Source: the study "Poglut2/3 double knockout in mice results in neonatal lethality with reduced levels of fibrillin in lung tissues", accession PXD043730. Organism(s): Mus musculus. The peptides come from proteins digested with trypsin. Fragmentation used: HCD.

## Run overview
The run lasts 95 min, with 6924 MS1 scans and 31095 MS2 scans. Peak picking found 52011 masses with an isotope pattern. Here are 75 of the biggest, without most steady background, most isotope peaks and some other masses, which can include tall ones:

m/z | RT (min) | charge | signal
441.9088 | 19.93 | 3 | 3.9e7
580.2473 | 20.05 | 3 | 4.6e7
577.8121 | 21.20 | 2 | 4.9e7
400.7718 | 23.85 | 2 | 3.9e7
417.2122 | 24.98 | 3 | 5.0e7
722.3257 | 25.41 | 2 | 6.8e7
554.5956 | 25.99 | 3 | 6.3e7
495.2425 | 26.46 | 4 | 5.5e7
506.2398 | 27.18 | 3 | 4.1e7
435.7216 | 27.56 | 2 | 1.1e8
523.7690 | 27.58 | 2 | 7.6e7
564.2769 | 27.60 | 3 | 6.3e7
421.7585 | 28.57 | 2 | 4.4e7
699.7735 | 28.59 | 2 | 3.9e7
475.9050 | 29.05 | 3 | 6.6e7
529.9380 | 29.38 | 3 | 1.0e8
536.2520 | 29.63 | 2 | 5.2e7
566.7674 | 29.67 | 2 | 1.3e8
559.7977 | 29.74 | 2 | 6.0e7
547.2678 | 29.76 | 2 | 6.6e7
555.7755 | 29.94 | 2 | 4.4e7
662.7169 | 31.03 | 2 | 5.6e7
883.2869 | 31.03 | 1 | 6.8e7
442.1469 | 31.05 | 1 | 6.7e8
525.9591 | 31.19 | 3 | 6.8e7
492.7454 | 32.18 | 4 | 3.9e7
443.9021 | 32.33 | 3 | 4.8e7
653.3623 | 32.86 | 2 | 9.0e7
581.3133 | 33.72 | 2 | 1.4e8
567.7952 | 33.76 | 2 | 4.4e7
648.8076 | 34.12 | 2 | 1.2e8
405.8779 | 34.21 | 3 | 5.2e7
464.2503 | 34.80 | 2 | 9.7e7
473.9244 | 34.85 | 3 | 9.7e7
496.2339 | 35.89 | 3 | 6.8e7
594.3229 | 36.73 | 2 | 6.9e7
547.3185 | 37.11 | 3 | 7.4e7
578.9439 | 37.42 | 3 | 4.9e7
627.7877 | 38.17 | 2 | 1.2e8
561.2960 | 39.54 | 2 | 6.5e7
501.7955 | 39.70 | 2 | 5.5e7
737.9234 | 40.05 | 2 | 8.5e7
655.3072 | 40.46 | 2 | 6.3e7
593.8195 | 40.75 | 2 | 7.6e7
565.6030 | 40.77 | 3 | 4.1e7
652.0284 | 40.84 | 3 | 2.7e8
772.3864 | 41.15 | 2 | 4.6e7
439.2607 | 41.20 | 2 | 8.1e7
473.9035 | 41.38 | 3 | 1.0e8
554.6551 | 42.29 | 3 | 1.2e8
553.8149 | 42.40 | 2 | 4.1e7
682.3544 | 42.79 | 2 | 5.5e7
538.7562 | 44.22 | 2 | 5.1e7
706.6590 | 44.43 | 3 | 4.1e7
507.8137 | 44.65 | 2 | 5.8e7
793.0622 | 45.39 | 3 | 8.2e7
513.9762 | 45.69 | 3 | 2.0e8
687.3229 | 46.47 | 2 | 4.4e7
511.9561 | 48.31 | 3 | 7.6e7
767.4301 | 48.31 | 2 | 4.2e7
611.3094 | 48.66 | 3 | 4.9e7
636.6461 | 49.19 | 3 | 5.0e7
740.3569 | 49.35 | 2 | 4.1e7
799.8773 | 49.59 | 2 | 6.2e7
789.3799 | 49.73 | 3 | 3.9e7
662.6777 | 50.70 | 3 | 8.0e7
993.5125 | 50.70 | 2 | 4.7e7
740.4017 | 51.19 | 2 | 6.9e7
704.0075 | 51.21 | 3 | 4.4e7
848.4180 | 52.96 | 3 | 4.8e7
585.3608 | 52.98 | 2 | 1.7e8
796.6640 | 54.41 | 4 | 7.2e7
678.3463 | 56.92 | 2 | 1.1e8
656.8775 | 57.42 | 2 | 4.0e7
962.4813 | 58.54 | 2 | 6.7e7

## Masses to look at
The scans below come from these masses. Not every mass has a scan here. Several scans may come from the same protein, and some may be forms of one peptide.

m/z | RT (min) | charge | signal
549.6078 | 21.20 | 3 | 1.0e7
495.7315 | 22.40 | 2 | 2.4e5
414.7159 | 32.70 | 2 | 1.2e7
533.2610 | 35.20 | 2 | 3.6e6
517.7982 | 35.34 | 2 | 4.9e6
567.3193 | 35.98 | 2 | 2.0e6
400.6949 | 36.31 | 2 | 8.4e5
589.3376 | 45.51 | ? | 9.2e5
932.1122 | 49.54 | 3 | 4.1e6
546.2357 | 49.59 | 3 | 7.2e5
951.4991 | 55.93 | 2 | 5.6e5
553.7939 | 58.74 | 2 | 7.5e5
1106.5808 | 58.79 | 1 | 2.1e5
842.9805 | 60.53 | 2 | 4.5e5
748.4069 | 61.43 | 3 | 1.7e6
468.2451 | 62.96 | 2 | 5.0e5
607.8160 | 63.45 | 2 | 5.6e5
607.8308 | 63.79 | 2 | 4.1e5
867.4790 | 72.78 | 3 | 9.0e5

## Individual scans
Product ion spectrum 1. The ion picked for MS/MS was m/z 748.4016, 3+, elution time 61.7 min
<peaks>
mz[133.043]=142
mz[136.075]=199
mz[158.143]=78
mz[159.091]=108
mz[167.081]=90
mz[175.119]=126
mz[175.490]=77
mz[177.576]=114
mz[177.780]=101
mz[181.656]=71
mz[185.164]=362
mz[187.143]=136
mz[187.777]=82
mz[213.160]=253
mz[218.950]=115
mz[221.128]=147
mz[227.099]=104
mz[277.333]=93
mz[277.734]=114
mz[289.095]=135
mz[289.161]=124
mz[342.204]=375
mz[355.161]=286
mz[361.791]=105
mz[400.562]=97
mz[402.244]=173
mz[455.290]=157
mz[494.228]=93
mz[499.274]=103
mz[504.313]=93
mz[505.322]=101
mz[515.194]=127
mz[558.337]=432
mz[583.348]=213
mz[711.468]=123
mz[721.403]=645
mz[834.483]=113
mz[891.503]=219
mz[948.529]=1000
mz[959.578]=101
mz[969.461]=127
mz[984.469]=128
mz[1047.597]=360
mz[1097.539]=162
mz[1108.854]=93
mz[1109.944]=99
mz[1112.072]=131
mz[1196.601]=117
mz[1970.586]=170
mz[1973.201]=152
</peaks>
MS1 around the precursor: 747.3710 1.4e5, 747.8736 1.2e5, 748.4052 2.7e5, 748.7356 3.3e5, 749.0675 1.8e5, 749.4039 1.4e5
First choice: LVEIQC(+57.02)PEQVVGGIYGVLNR (99%)
Peak labels: 175.119 is y(1) +R; 289.161 is y(2) +N; 402.244 is y(3) +L; 558.337 is y(5) +GV; 721.403 is y(6) +Y; 834.483 is y(7) +I; 891.503 is y(8) +G; 948.529 is y(9) +G; 1047.597 is y(10) +V; 213.160 is b(2) +LV; 342.204 is b(3) +E; 455.290 is b(4) +I; 583.348 is b(5) +Q; 969.461 is b(8) +C(+57.02)PE; 1097.539 is b(9) +Q; 1196.601 is b(10) +V; 185.164 is a(2); 289.095 is internal QC(+57.02); 355.161 is internal PEQ; 515.194 is internal QC(+57.02)PE; 133.043 is imm. C(cam); 136.075 is imm. Y

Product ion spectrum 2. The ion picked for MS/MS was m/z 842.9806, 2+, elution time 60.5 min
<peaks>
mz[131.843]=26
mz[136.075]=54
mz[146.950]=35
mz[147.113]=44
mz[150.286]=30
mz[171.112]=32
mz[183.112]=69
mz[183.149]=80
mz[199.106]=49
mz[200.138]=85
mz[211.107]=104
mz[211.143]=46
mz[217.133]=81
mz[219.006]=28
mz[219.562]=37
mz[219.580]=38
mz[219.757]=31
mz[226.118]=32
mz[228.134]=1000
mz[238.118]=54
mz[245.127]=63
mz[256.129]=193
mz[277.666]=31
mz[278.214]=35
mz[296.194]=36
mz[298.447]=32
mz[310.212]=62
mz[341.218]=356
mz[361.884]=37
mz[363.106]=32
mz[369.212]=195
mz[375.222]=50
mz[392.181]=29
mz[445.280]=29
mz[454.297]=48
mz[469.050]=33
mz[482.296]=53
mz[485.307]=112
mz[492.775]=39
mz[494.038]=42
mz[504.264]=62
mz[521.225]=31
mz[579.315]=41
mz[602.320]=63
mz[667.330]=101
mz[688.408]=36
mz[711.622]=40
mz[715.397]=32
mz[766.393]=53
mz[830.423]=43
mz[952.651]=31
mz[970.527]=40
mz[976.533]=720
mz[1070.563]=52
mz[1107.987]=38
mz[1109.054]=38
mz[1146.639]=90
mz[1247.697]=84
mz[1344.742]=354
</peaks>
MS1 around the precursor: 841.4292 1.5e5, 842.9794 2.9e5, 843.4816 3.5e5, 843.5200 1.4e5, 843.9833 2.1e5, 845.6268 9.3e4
First choice: LNLPTGIPIVYELDK (99%)
Peak labels: 147.113 is y(1) +K; 375.222 is y(3) +LD; 504.264 is y(4) +E; 667.330 is y(5) +Y; 766.393 is y(6) +V; 976.533 is y(8) +PI; 1146.639 is y(10) +GI; 1247.697 is y(11) +T; 1344.742 is y(12) +P; 228.134 is b(2) +LN; 341.218 is b(3) +L; 211.107 is b(2)-NH3; 579.315 is b(6)-NH3; 200.138 is a(2); 171.112 is internal GI; 183.149 is internal LP-CO; 199.106 is internal PT; 211.143 is internal LP; 238.118 is internal PTG-H2O; 256.129 is internal PTG; 310.212 is internal PIV; 369.212 is internal LPTG; 392.181 is internal VYE; 521.225 is internal YELD; 602.320 is internal PIVYE; 715.397 is internal PIVYEL; 136.075 is imm. Y

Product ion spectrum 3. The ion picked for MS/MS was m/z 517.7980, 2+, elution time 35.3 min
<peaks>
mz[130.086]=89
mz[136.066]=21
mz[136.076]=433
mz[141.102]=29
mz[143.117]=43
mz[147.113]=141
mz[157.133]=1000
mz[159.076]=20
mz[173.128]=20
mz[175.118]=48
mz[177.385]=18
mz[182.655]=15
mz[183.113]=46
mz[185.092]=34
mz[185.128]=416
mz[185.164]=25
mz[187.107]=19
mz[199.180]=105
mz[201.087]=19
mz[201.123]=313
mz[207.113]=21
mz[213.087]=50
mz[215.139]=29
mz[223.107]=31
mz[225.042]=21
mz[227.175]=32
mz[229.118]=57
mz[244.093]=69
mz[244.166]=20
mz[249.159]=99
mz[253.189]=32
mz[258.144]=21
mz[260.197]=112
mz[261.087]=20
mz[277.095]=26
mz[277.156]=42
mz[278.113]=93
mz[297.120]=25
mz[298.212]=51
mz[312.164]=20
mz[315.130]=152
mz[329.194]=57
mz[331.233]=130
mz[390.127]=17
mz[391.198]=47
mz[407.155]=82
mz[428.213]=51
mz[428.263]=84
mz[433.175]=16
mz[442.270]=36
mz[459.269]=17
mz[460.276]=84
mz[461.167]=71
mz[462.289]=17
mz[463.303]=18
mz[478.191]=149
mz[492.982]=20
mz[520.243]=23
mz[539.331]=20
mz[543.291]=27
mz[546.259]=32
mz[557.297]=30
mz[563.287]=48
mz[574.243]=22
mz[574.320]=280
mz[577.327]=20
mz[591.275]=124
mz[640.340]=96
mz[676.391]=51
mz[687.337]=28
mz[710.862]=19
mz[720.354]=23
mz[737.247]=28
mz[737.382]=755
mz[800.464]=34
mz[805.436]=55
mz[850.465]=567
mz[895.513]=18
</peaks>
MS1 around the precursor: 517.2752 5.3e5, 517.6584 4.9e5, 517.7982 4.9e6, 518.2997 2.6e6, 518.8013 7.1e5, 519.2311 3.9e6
First choice: ALIDSGFAIK (99%)
Peak labels: 147.113 is y(1) +K; 260.197 is y(2) +I; 331.233 is y(3) +A; 737.382 is y(7); 850.465 is y(8) +I; 185.128 is b(2) +AL; 298.212 is b(3) +I; 557.297 is b(6) +DSG; 130.086 is y(1)-NH3; 720.354 is y(7)-NH3; 157.133 is a(2); 199.180 is internal LI-CO; 201.123 is internal ID-CO; 227.175 is internal LI; 229.118 is internal ID; 407.155 is internal DSGF

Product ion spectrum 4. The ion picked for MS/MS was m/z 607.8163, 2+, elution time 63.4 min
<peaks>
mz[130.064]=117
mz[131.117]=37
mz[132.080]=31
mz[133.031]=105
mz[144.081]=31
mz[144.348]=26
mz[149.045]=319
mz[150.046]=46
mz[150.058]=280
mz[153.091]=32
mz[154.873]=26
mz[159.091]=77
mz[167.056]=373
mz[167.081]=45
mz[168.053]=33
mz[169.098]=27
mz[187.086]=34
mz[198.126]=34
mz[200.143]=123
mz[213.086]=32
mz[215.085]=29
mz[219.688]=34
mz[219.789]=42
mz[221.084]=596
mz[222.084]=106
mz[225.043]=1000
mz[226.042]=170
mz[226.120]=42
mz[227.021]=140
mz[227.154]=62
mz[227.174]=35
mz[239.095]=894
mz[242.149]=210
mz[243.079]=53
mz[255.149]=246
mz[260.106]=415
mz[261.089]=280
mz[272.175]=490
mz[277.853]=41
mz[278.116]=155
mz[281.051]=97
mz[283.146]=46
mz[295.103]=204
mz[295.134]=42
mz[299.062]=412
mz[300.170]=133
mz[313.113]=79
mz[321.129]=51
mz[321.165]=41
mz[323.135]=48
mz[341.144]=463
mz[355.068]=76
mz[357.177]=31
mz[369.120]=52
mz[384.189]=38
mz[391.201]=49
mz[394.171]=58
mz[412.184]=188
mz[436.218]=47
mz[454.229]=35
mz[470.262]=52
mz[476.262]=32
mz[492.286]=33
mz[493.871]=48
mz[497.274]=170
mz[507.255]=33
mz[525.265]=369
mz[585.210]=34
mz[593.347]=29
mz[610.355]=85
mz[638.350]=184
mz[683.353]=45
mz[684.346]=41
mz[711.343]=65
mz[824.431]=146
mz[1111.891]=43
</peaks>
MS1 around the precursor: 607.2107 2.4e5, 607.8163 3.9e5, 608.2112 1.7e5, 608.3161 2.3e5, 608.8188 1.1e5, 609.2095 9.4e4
First choice: WLPAGDALLQM (85%)
Peak labels: 150.058 is y(1) +M; 278.116 is y(2) +Q; 391.201 is y(3) +L; 300.170 is b(2) +WL; 711.343 is b(7); 824.431 is b(8) +L; 260.106 is y(2)-H2O; 261.089 is y(2)-NH3; 272.175 is a(2); 683.353 is a(7); 159.091 is imm. W

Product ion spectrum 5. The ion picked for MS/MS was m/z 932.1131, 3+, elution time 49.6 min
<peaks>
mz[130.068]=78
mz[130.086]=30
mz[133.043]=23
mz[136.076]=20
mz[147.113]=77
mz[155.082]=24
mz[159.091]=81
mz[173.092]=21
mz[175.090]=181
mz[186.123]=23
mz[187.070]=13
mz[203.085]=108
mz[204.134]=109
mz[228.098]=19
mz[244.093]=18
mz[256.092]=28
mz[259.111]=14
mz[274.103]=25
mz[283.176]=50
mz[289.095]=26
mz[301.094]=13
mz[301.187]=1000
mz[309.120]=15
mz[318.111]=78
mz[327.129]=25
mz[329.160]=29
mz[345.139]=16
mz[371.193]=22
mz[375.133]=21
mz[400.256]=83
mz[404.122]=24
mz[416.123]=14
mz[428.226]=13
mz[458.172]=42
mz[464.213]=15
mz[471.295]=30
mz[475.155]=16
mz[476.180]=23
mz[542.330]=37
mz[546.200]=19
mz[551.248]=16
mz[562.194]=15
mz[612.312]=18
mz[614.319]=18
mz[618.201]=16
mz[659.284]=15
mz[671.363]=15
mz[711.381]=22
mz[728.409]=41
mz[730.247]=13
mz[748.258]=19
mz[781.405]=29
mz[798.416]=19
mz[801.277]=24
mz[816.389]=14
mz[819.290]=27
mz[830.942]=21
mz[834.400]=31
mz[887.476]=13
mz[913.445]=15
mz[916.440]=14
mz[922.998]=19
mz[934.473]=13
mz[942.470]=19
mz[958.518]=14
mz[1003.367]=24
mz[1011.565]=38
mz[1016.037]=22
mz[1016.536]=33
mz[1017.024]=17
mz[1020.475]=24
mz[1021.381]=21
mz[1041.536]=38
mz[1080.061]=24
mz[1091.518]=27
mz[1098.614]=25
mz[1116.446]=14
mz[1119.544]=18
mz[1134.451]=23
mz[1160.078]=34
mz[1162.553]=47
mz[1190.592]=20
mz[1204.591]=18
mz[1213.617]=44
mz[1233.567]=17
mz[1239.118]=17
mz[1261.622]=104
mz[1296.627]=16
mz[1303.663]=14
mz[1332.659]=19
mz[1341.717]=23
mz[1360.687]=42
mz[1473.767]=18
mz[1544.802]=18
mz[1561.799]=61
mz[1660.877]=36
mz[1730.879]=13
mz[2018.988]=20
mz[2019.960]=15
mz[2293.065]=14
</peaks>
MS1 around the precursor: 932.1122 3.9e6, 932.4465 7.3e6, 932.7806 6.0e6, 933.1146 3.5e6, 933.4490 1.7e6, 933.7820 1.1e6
First choice: MADGTC(+57.02)QDAAIVGYKDSPSVWAAVPGK (99%)
Peak labels: 147.113 is y(1) +K; 204.134 is y(2) +G; 301.187 is y(3) +P; 400.256 is y(4) +V; 471.295 is y(5) +A; 542.330 is y(6) +A; 728.409 is y(7) +W; 1011.565 is y(10) +PSV; 1213.617 is y(12) +DS; 1341.717 is y(13) +K; 671.363 is y(13)(2+); 1561.799 is y(15) +GY; 781.405 is y(15)(2+); 1660.877 is y(16) +V; 830.942 is y(16)(2+); 887.476 is y(17)(2+) +I; 922.998 is y(18)(2+) +A; 958.518 is y(19)(2+) +A; 1016.037 is y(20)(2+) +D; 1080.061 is y(21)(2+) +Q; 1160.078 is y(22)(2+) +C(+57.02); 1239.118 is y(24)(2+) +GT; 1296.627 is y(25)(2+) +D; 203.085 is b(2) +MA; 318.111 is b(3) +D; 375.133 is b(4) +G; 476.180 is b(5) +T; 1021.381 is b(10); 1134.451 is b(11) +I; 130.086 is y(1)-NH3; 186.123 is y(2)-H2O; 283.176 is y(3)-H2O; 711.381 is y(7)-NH3; 458.172 is b(5)-H2O; 618.201 is b(6)-H2O; 1003.367 is b(10)-H2O; 1116.446 is b(11)-H2O; 175.090 is a(2); 155.082 is internal PG; 187.070 is internal AD; 244.093 is internal QD; 256.092 is internal DGT-H2O; 274.103 is internal DGT; 289.095 is internal C(+57.02)Q; 329.160 is internal WAA; 345.139 is internal ADGT; 371.193 is internal DAAI; 404.122 is internal C(+57.02)QD; 428.226 is internal VWAA; 464.213 is internal GYKD; 612.312 is internal PSVWAA; 133.043 is imm. C(cam); 136.076 is imm. Y; 159.091 is imm. W; 1016.536 is y(20)(2+) 13C

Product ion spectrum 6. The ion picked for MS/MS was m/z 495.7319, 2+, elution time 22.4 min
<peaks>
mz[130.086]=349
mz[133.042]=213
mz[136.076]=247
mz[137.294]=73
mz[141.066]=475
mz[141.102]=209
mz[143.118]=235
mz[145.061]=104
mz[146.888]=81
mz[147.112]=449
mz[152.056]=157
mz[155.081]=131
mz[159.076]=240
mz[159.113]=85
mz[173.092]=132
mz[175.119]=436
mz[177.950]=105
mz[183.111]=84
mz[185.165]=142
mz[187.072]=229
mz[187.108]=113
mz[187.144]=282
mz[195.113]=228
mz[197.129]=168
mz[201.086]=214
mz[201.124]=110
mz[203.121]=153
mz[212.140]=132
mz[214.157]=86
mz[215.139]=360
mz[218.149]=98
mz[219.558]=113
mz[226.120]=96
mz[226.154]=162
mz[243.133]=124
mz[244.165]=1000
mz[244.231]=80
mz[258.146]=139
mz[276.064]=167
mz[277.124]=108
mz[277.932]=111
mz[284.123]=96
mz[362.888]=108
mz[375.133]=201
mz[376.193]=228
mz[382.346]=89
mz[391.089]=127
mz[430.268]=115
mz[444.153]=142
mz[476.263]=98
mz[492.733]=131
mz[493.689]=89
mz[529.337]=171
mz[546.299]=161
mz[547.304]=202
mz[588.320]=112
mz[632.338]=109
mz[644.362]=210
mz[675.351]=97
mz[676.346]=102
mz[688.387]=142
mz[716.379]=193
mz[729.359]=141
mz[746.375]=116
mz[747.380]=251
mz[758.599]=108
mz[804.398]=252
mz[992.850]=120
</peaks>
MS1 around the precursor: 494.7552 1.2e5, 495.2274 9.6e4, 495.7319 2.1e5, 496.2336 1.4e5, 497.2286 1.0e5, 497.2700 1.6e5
First choice: ADC(+57.02)DVSVPK (99%)
Peak labels: 147.112 is y(1) +K; 244.165 is y(2) +P; 430.268 is y(4) +SV; 529.337 is y(5) +V; 644.362 is y(6) +D; 804.398 is y(7) +C(+57.02); 187.072 is b(2) +AD; 130.086 is y(1)-NH3; 226.154 is y(2)-H2O; 159.076 is a(2); 375.133 is internal C(+57.02)DV; 133.042 is imm. C(cam)

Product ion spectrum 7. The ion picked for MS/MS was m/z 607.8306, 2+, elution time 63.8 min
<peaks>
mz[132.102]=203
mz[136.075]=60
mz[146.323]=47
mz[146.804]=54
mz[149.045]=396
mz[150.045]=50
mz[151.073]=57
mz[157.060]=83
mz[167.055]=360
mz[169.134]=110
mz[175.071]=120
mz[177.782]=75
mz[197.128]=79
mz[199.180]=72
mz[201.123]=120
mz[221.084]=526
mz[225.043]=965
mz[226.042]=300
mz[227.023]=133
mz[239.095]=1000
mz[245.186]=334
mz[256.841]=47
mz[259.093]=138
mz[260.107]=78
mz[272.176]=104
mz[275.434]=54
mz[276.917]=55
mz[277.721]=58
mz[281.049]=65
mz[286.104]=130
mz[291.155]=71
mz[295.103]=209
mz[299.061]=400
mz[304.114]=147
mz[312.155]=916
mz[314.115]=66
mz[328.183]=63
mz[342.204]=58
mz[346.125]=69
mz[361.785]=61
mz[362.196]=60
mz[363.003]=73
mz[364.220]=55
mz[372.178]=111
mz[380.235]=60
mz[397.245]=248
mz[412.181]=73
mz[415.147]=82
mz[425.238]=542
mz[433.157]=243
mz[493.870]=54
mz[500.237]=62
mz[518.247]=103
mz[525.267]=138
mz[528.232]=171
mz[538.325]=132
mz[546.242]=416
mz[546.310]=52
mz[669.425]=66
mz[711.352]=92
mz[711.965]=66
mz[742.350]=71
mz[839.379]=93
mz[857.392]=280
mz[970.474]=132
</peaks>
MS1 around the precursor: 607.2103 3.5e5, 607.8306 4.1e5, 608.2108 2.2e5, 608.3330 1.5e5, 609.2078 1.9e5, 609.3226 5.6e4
First choice: SSEELPVDIIL (99%)
Peak labels: 132.102 is y(1) +L; 245.186 is y(2) +I; 669.425 is y(6); 175.071 is b(2) +SS; 304.114 is b(3) +E; 433.157 is b(4) +E; 546.242 is b(5) +L; 742.350 is b(7) +PV; 857.392 is b(8) +D; 970.474 is b(9) +I; 157.060 is b(2)-H2O; 286.104 is b(3)-H2O; 415.147 is b(4)-H2O; 528.232 is b(5)-H2O; 839.379 is b(8)-H2O; 518.247 is a(5); 312.155 is internal PVD; 342.204 is internal DII; 346.125 is internal SEE; 372.178 is internal EEL; 425.238 is internal LPVD; 538.325 is internal PVDII

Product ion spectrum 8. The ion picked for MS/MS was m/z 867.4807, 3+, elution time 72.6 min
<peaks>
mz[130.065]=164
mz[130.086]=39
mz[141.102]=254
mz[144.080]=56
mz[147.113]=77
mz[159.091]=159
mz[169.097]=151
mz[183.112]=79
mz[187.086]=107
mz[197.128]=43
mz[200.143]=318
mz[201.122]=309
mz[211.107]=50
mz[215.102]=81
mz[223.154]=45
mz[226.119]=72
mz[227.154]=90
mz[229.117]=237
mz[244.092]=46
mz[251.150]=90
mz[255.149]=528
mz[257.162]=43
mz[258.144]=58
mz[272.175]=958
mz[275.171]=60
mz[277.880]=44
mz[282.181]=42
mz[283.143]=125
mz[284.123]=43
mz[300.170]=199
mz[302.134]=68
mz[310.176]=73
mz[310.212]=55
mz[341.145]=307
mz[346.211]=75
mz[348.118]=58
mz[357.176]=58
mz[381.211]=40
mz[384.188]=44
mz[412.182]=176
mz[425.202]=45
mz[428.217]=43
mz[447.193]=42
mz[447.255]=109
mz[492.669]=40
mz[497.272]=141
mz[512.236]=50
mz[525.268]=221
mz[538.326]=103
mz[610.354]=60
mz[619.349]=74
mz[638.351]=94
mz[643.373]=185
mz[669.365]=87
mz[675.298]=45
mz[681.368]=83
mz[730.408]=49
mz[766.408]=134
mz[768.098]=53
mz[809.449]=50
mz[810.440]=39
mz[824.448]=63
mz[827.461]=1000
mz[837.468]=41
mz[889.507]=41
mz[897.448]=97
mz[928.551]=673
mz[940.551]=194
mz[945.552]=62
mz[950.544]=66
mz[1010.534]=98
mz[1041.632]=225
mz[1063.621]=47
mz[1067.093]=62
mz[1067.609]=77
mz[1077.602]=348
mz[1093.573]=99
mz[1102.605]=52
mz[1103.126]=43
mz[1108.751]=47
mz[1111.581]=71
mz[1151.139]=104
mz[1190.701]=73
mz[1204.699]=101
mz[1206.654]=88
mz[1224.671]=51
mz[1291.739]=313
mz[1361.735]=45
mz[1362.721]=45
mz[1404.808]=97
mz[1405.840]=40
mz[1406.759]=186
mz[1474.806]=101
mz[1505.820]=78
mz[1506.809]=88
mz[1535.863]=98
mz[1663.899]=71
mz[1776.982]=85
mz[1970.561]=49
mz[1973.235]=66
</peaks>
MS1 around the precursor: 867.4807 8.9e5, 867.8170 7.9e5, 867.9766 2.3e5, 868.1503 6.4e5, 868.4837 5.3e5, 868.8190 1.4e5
Relative to scan 4, the neutral mass is about 1385.80 Da heavier. The peaks in common include that scan's b(2). Shifted by that mass: that scan's y(1) to 1535.863 (y(14) here), y(2) to 1663.899 (y(15) here), y(3) to 1776.982 (y(16) here).
First choice: WLPAGDALLQMITIHLPSPVTAQK (99%)
Peak labels: 147.113 is y(1) +K; 275.171 is y(2) +Q; 346.211 is y(3) +A; 447.255 is y(4) +T; 643.373 is y(6) +PV; 730.408 is y(7) +S; 827.461 is y(8) +P; 940.551 is y(9) +L; 1077.602 is y(10) +H; 1190.701 is y(11) +I; 1291.739 is y(12) +T; 1404.808 is y(13) +I; 1535.863 is y(14) +M; 1663.899 is y(15) +Q; 1776.982 is y(16) +L; 945.552 is y(17)(2+) +L; 1067.093 is y(20)(2+) +GDA; 1102.605 is y(21)(2+) +A; 1151.139 is y(22)(2+) +P; 300.170 is b(2) +WL; 130.086 is y(1)-NH3; 257.162 is y(2)-H2O; 258.144 is y(2)-NH3; 809.449 is y(8)-H2O; 810.440 is y(8)-NH3; 1505.820 is b(14)-H2O; 1506.809 is b(14)-NH3; 272.175 is a(2); 226.119 is internal PAG; 244.092 is internal AGD; 282.181 is internal LPA; 341.145 is internal PAGD; 357.176 is internal GDAL; 381.211 is internal PSPV; 412.182 is internal PAGDA; 497.272 is internal PVTAQ; 525.268 is internal PAGDAL; 159.091 is imm. W
Apparently also in the isolation window: EVVDSYLPVILDMIK/2 at m/z 867.48, with 229.117 is b(2); 619.349 is y(5); 928.551 is y(8); 1041.632 is y(9); 1204.699 is y(10); 1406.759 is y(12)

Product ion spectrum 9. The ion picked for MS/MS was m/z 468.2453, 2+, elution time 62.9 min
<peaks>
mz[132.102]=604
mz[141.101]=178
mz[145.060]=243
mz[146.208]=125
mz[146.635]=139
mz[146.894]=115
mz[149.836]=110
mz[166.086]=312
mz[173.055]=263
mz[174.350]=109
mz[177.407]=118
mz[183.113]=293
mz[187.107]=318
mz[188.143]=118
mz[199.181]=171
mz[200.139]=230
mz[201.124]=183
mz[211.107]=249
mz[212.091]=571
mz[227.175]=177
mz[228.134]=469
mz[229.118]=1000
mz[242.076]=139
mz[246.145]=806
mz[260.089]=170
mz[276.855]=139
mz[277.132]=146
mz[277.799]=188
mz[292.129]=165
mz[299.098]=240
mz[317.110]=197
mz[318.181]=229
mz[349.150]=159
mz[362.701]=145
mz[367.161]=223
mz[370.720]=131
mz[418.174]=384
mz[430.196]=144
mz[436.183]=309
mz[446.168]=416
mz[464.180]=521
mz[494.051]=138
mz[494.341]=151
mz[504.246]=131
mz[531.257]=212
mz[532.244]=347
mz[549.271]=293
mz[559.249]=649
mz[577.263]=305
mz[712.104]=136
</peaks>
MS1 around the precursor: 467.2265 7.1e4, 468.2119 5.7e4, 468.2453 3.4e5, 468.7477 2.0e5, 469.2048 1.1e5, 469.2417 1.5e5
First choice: DGSGFLINL (99%)
Peak labels: 132.102 is y(1) +L; 246.145 is y(2) +N; 173.055 is b(2) +DG; 260.089 is b(3) +S; 317.110 is b(4) +G; 464.180 is b(5) +F; 577.263 is b(6) +L; 228.134 is y(2)-H2O; 229.118 is y(2)-NH3; 242.076 is b(3)-H2O; 299.098 is b(4)-H2O; 446.168 is b(5)-H2O; 559.249 is b(6)-H2O; 145.060 is a(2); 436.183 is a(5); 549.271 is a(6); 199.181 is internal LI-CO; 227.175 is internal LI; 292.129 is internal SGF; 318.181 is internal GFL; 349.150 is internal GSGF

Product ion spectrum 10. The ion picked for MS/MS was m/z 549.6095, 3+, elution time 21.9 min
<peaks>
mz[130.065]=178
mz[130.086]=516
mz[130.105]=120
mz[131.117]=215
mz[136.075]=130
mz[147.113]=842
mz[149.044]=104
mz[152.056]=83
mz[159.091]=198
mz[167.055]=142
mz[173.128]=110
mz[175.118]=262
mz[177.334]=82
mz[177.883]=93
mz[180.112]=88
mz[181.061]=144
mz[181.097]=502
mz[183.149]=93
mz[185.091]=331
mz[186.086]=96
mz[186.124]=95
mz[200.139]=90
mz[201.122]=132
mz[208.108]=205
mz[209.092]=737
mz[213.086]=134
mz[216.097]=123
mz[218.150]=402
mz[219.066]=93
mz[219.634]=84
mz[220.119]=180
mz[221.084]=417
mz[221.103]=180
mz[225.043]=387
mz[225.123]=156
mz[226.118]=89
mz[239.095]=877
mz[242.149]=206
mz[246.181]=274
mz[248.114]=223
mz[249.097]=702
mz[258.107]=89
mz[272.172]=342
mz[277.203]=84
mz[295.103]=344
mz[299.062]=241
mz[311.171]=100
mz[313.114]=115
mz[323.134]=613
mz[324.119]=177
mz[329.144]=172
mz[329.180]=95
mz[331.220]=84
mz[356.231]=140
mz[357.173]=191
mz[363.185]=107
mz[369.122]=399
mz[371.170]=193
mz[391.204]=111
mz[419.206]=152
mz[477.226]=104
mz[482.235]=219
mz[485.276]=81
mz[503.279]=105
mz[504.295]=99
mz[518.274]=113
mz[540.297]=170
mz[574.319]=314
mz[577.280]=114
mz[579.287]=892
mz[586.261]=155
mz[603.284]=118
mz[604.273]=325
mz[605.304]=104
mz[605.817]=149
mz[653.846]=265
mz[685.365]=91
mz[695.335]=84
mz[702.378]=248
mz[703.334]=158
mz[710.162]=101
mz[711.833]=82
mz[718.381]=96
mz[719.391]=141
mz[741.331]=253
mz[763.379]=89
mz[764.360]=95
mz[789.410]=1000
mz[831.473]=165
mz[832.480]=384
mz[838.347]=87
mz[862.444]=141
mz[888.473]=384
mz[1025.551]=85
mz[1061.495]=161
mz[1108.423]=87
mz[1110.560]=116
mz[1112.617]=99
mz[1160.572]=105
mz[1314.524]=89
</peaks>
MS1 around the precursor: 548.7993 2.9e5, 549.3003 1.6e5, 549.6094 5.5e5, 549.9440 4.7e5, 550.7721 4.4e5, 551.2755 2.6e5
First choice: QPDPPSHVSQAEQVK (99%)
Peak labels: 147.113 is y(1) +K; 246.181 is y(2) +V; 503.279 is y(4) +EQ; 574.319 is y(5) +A; 702.378 is y(6) +Q; 789.410 is y(7) +S; 888.473 is y(8) +V; 653.846 is y(12)(2+); 226.118 is b(2) +QP; 130.086 is y(1)-NH3; 356.231 is y(3)-H2O; 485.276 is y(4)-H2O; 208.108 is b(2)-H2O; 209.092 is b(2)-NH3; 323.134 is b(3)-H2O; 324.119 is b(3)-NH3; 604.273 is b(6)-H2O; 741.331 is b(7)-H2O; 371.170 is b(7)-H2O(2+); 329.144 is internal QAE; 357.173 is internal EQV; 419.206 is internal PPSH; 518.274 is internal PPSHV; 605.304 is internal PPSHVS

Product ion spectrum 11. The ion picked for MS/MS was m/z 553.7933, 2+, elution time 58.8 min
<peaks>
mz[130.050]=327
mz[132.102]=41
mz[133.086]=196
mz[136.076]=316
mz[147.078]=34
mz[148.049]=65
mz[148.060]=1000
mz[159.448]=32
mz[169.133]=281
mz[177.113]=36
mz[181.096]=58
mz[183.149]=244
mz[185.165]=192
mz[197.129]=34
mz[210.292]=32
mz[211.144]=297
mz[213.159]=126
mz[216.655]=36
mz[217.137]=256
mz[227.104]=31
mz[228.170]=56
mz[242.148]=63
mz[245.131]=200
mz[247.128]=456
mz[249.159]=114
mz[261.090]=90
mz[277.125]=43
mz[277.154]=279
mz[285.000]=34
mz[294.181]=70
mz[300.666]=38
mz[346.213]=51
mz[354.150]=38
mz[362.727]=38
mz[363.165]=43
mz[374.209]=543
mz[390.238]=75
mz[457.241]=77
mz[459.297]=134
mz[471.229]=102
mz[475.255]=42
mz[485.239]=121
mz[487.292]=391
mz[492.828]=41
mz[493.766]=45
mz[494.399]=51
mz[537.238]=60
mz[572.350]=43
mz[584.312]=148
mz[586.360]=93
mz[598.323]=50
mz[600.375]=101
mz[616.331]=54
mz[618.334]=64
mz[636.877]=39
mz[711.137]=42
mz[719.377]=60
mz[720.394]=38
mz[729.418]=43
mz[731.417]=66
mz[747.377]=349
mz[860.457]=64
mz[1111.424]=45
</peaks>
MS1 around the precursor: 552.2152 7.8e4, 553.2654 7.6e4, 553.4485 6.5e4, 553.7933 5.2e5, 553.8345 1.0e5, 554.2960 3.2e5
First choice: LMEPIYLVE (99%)
Peak labels: 148.060 is y(1) +E; 247.128 is y(2) +V; 245.131 is b(2) +LM; 471.229 is b(4) +EP; 584.312 is b(5) +I; 747.377 is b(6) +Y; 860.457 is b(7) +L; 130.050 is y(1)-H2O; 217.137 is a(2); 719.377 is a(6); 374.209 is internal PIY; 390.238 is internal IYL; 487.292 is internal PIYL; 586.360 is internal PIYLV; 136.076 is imm. Y

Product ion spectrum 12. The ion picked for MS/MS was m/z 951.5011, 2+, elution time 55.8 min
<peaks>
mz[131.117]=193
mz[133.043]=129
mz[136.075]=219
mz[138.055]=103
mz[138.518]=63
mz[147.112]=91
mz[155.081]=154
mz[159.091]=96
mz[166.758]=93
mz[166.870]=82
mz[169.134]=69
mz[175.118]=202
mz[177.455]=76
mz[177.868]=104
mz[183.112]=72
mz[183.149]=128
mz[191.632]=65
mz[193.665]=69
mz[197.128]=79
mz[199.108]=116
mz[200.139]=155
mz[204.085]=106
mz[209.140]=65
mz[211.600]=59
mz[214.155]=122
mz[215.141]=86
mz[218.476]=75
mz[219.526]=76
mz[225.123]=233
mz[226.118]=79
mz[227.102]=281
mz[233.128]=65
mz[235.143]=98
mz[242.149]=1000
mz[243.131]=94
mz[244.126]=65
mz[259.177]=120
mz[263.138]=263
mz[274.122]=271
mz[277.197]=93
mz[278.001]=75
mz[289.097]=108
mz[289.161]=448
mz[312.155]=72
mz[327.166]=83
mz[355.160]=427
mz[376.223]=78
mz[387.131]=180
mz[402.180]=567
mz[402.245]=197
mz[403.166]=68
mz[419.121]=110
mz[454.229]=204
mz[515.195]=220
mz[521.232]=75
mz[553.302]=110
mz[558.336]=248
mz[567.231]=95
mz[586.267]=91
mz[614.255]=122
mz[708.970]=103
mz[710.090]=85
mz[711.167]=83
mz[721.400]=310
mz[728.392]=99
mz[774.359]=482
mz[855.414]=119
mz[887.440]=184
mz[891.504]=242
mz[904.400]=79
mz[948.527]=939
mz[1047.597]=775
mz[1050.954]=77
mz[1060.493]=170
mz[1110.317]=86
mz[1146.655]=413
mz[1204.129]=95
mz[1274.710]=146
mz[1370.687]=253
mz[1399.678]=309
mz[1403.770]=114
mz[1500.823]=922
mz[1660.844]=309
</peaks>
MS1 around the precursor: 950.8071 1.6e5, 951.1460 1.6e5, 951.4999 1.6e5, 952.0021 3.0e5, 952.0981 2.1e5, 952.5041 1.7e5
Against scan 1, this peptide measures about 341.20 Da lighter. Recurring here: that scan's y(1), y(2), y(3), y(5), y(6), y(8), y(9) and y(10). Shifted by that mass: that scan's b(5) to 242.149 (b(2) here), b(10) to 855.414 (b(7) here).
First choice: IQC(+57.02)PEQVVGGIYGVLNR (99%)
Peak labels: 175.118 is y(1) +R; 289.161 is y(2) +N; 402.245 is y(3) +L; 558.336 is y(5) +GV; 721.400 is y(6) +Y; 891.504 is y(8) +GI; 948.527 is y(9) +G; 1047.597 is y(10) +V; 1146.655 is y(11) +V; 1274.710 is y(12) +Q; 1403.770 is y(13) +E; 1500.823 is y(14) +P; 1660.844 is y(15) +C(+57.02); 242.149 is b(2) +IQ; 402.180 is b(3) +C(+57.02); 855.414 is b(7); 225.123 is b(2)-NH3; 214.155 is a(2); 199.108 is internal PE-CO; 227.102 is internal PE; 289.097 is internal QC(+57.02); 355.160 is internal PEQ; 387.131 is internal C(+57.02)PE; 454.229 is internal PEQV; 515.195 is internal QC(+57.02)PE; 133.043 is imm. C(cam); 136.075 is imm. Y

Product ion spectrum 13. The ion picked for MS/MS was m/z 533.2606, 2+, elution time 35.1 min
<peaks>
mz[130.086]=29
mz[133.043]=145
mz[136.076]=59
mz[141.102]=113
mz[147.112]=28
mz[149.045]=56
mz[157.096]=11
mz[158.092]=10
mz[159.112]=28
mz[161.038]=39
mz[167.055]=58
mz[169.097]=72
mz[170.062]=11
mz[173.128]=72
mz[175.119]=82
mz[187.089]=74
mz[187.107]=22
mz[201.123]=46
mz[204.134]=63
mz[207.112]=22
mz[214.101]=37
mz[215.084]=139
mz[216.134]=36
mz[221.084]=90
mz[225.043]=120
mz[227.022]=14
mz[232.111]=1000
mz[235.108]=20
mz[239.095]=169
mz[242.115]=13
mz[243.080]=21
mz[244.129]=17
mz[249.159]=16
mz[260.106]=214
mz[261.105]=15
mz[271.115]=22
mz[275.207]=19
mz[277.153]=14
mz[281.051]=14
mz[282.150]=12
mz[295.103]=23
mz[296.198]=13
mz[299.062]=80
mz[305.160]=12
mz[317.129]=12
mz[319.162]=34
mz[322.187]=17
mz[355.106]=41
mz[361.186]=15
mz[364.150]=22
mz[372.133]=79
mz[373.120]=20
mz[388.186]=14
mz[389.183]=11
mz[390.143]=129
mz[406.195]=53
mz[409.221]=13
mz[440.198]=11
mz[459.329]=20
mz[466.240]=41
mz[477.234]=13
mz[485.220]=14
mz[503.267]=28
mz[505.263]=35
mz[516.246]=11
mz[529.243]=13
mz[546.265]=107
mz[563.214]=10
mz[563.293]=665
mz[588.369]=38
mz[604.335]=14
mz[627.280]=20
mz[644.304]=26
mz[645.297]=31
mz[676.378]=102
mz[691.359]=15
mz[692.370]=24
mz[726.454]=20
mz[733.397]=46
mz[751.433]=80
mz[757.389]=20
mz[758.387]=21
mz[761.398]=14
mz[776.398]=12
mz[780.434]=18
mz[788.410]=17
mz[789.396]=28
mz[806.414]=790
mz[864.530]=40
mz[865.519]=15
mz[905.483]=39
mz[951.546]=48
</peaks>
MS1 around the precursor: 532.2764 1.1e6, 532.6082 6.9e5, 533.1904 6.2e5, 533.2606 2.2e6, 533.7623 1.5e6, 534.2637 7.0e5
First choice: C(+57.02)VNLPGSYR (95%)
Peak labels: 175.119 is y(1) +R; 692.370 is y(6); 806.414 is y(7) +N; 905.483 is y(8) +V; 260.106 is b(2) +C(+57.02)V; 158.092 is y(1)-NH3; 788.410 is y(7)-H2O; 789.396 is y(7)-NH3; 133.043 is a(1); 232.111 is a(2); 242.115 is internal PGS; 136.076 is imm. Y

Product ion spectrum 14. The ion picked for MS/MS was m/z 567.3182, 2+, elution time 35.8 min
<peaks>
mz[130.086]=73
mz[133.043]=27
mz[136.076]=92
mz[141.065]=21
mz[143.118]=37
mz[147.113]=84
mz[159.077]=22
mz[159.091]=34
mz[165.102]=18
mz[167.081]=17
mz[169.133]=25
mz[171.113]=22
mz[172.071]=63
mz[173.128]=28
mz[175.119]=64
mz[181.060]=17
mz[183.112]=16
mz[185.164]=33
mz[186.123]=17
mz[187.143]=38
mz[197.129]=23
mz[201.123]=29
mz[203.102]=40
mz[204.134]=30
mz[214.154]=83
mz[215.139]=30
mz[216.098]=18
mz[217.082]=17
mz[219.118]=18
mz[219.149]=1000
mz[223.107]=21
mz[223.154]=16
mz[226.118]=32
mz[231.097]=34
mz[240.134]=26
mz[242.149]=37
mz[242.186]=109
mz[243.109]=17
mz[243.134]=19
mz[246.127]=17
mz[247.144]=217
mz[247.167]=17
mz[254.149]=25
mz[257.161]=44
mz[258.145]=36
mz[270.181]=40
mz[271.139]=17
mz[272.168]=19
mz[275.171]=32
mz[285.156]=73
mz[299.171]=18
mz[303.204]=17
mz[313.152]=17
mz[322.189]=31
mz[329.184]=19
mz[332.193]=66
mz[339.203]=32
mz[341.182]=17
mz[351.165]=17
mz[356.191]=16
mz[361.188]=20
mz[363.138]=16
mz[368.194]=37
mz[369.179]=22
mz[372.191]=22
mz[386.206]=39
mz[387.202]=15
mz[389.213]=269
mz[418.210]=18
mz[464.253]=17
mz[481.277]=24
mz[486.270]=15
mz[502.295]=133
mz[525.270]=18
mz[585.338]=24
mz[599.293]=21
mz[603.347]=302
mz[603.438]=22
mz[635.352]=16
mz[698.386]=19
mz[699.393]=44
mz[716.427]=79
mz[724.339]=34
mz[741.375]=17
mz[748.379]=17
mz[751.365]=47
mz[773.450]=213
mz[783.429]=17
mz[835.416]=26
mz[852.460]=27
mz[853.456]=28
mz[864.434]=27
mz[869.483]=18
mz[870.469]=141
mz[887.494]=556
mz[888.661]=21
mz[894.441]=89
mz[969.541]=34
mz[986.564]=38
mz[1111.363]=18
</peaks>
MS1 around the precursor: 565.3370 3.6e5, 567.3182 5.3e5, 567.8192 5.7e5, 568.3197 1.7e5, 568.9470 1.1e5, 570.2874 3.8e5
First choice: FVNGLTLGGQK (99%)
Peak labels: 147.113 is y(1) +K; 275.171 is y(2) +Q; 332.193 is y(3) +G; 389.213 is y(4) +G; 502.295 is y(5) +L; 603.347 is y(6) +T; 716.427 is y(7) +L; 773.450 is y(8) +G; 887.494 is y(9) +N; 986.564 is y(10) +V; 247.144 is b(2) +FV; 361.188 is b(3) +N; 418.210 is b(4) +G; 130.086 is y(1)-NH3; 257.161 is y(2)-H2O; 258.145 is y(2)-NH3; 372.191 is y(4)-NH3; 585.338 is y(6)-H2O; 869.483 is y(9)-H2O; 870.469 is y(9)-NH3; 969.541 is y(10)-NH3; 219.149 is a(2); 143.118 is internal GL-CO; 171.113 is internal GL; 172.071 is internal NG; 187.143 is internal LT-CO; 197.129 is internal LT-H2O; 215.139 is internal LT; 243.109 is internal GGQ; 271.139 is internal VNG; 285.156 is internal NGL; 329.184 is internal TLGG; 356.191 is internal LGGQ; 386.206 is internal NGLT

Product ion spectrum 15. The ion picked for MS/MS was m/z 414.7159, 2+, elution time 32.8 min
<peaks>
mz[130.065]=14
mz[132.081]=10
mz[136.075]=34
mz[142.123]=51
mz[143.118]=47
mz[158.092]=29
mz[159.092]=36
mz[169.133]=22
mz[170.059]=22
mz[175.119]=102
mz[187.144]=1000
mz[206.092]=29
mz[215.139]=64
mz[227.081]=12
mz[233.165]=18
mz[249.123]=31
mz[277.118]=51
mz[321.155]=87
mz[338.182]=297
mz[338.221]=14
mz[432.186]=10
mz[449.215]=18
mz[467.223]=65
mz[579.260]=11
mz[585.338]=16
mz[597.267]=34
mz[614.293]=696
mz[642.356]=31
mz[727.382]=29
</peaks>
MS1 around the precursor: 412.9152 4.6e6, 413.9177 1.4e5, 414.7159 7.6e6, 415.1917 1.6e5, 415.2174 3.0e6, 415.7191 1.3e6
First choice: TIHDNTK (75%)
Peak labels: 614.293 is y(5); 727.382 is y(6) +I; 215.139 is b(2) +TI; 467.223 is b(4) +HD; 597.267 is y(5)-NH3; 449.215 is b(4)-H2O; 187.144 is a(2)

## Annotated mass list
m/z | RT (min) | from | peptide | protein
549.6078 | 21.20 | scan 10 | QPDPPSHVSQAEQVK | Cast
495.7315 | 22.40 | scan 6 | ADC(+57.02)DVSVPK | Ahnak
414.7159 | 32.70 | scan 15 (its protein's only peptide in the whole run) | TIHDNTK (uncertain) | Vps13c, if the peptide is right (rests on one peptide)
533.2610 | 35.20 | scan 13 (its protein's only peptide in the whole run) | C(+57.02)VNLPGSYR | Ltbp3 (rests on one peptide)
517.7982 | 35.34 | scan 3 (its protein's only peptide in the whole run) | ALIDSGFAIK | Tdrd1 (rests on one peptide)
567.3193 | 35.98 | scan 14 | FVNGLTLGGQK | Pfn1
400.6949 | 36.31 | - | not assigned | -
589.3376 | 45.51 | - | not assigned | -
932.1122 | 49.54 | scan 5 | MADGTC(+57.02)QDAAIVGYKDSPSVWAAVPGK | Pfn1
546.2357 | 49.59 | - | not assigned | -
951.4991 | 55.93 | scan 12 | IQC(+57.02)PEQVVGGIYGVLNR | Eef2
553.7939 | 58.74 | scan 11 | LMEPIYLVE | Eef2
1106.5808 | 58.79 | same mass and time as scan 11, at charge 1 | LMEPIYLVE | Eef2
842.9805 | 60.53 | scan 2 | LNLPTGIPIVYELDK | Pgam1
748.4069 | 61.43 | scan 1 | LVEIQC(+57.02)PEQVVGGIYGVLNR | Eef2
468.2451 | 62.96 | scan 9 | DGSGFLINL | Eef2
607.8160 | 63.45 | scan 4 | WLPAGDALLQM | Eef2
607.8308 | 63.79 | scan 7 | SSEELPVDIIL | Copg1
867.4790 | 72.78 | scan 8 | WLPAGDALLQMITIHLPSPVTAQK | Eef2

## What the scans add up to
- Scans 1, 4, 8, 9, 11 and 12: 6 peptides of Elongation factor 2 (Eef2, P58252). These scans cover residues 94-102, 343-366 and 740-765 of its 858 residues.
- Scans 5 and 14: 2 peptides of Profilin-1 (Pfn1, P62962). These scans cover residues 12-38 and 60-70 of its 140 residues.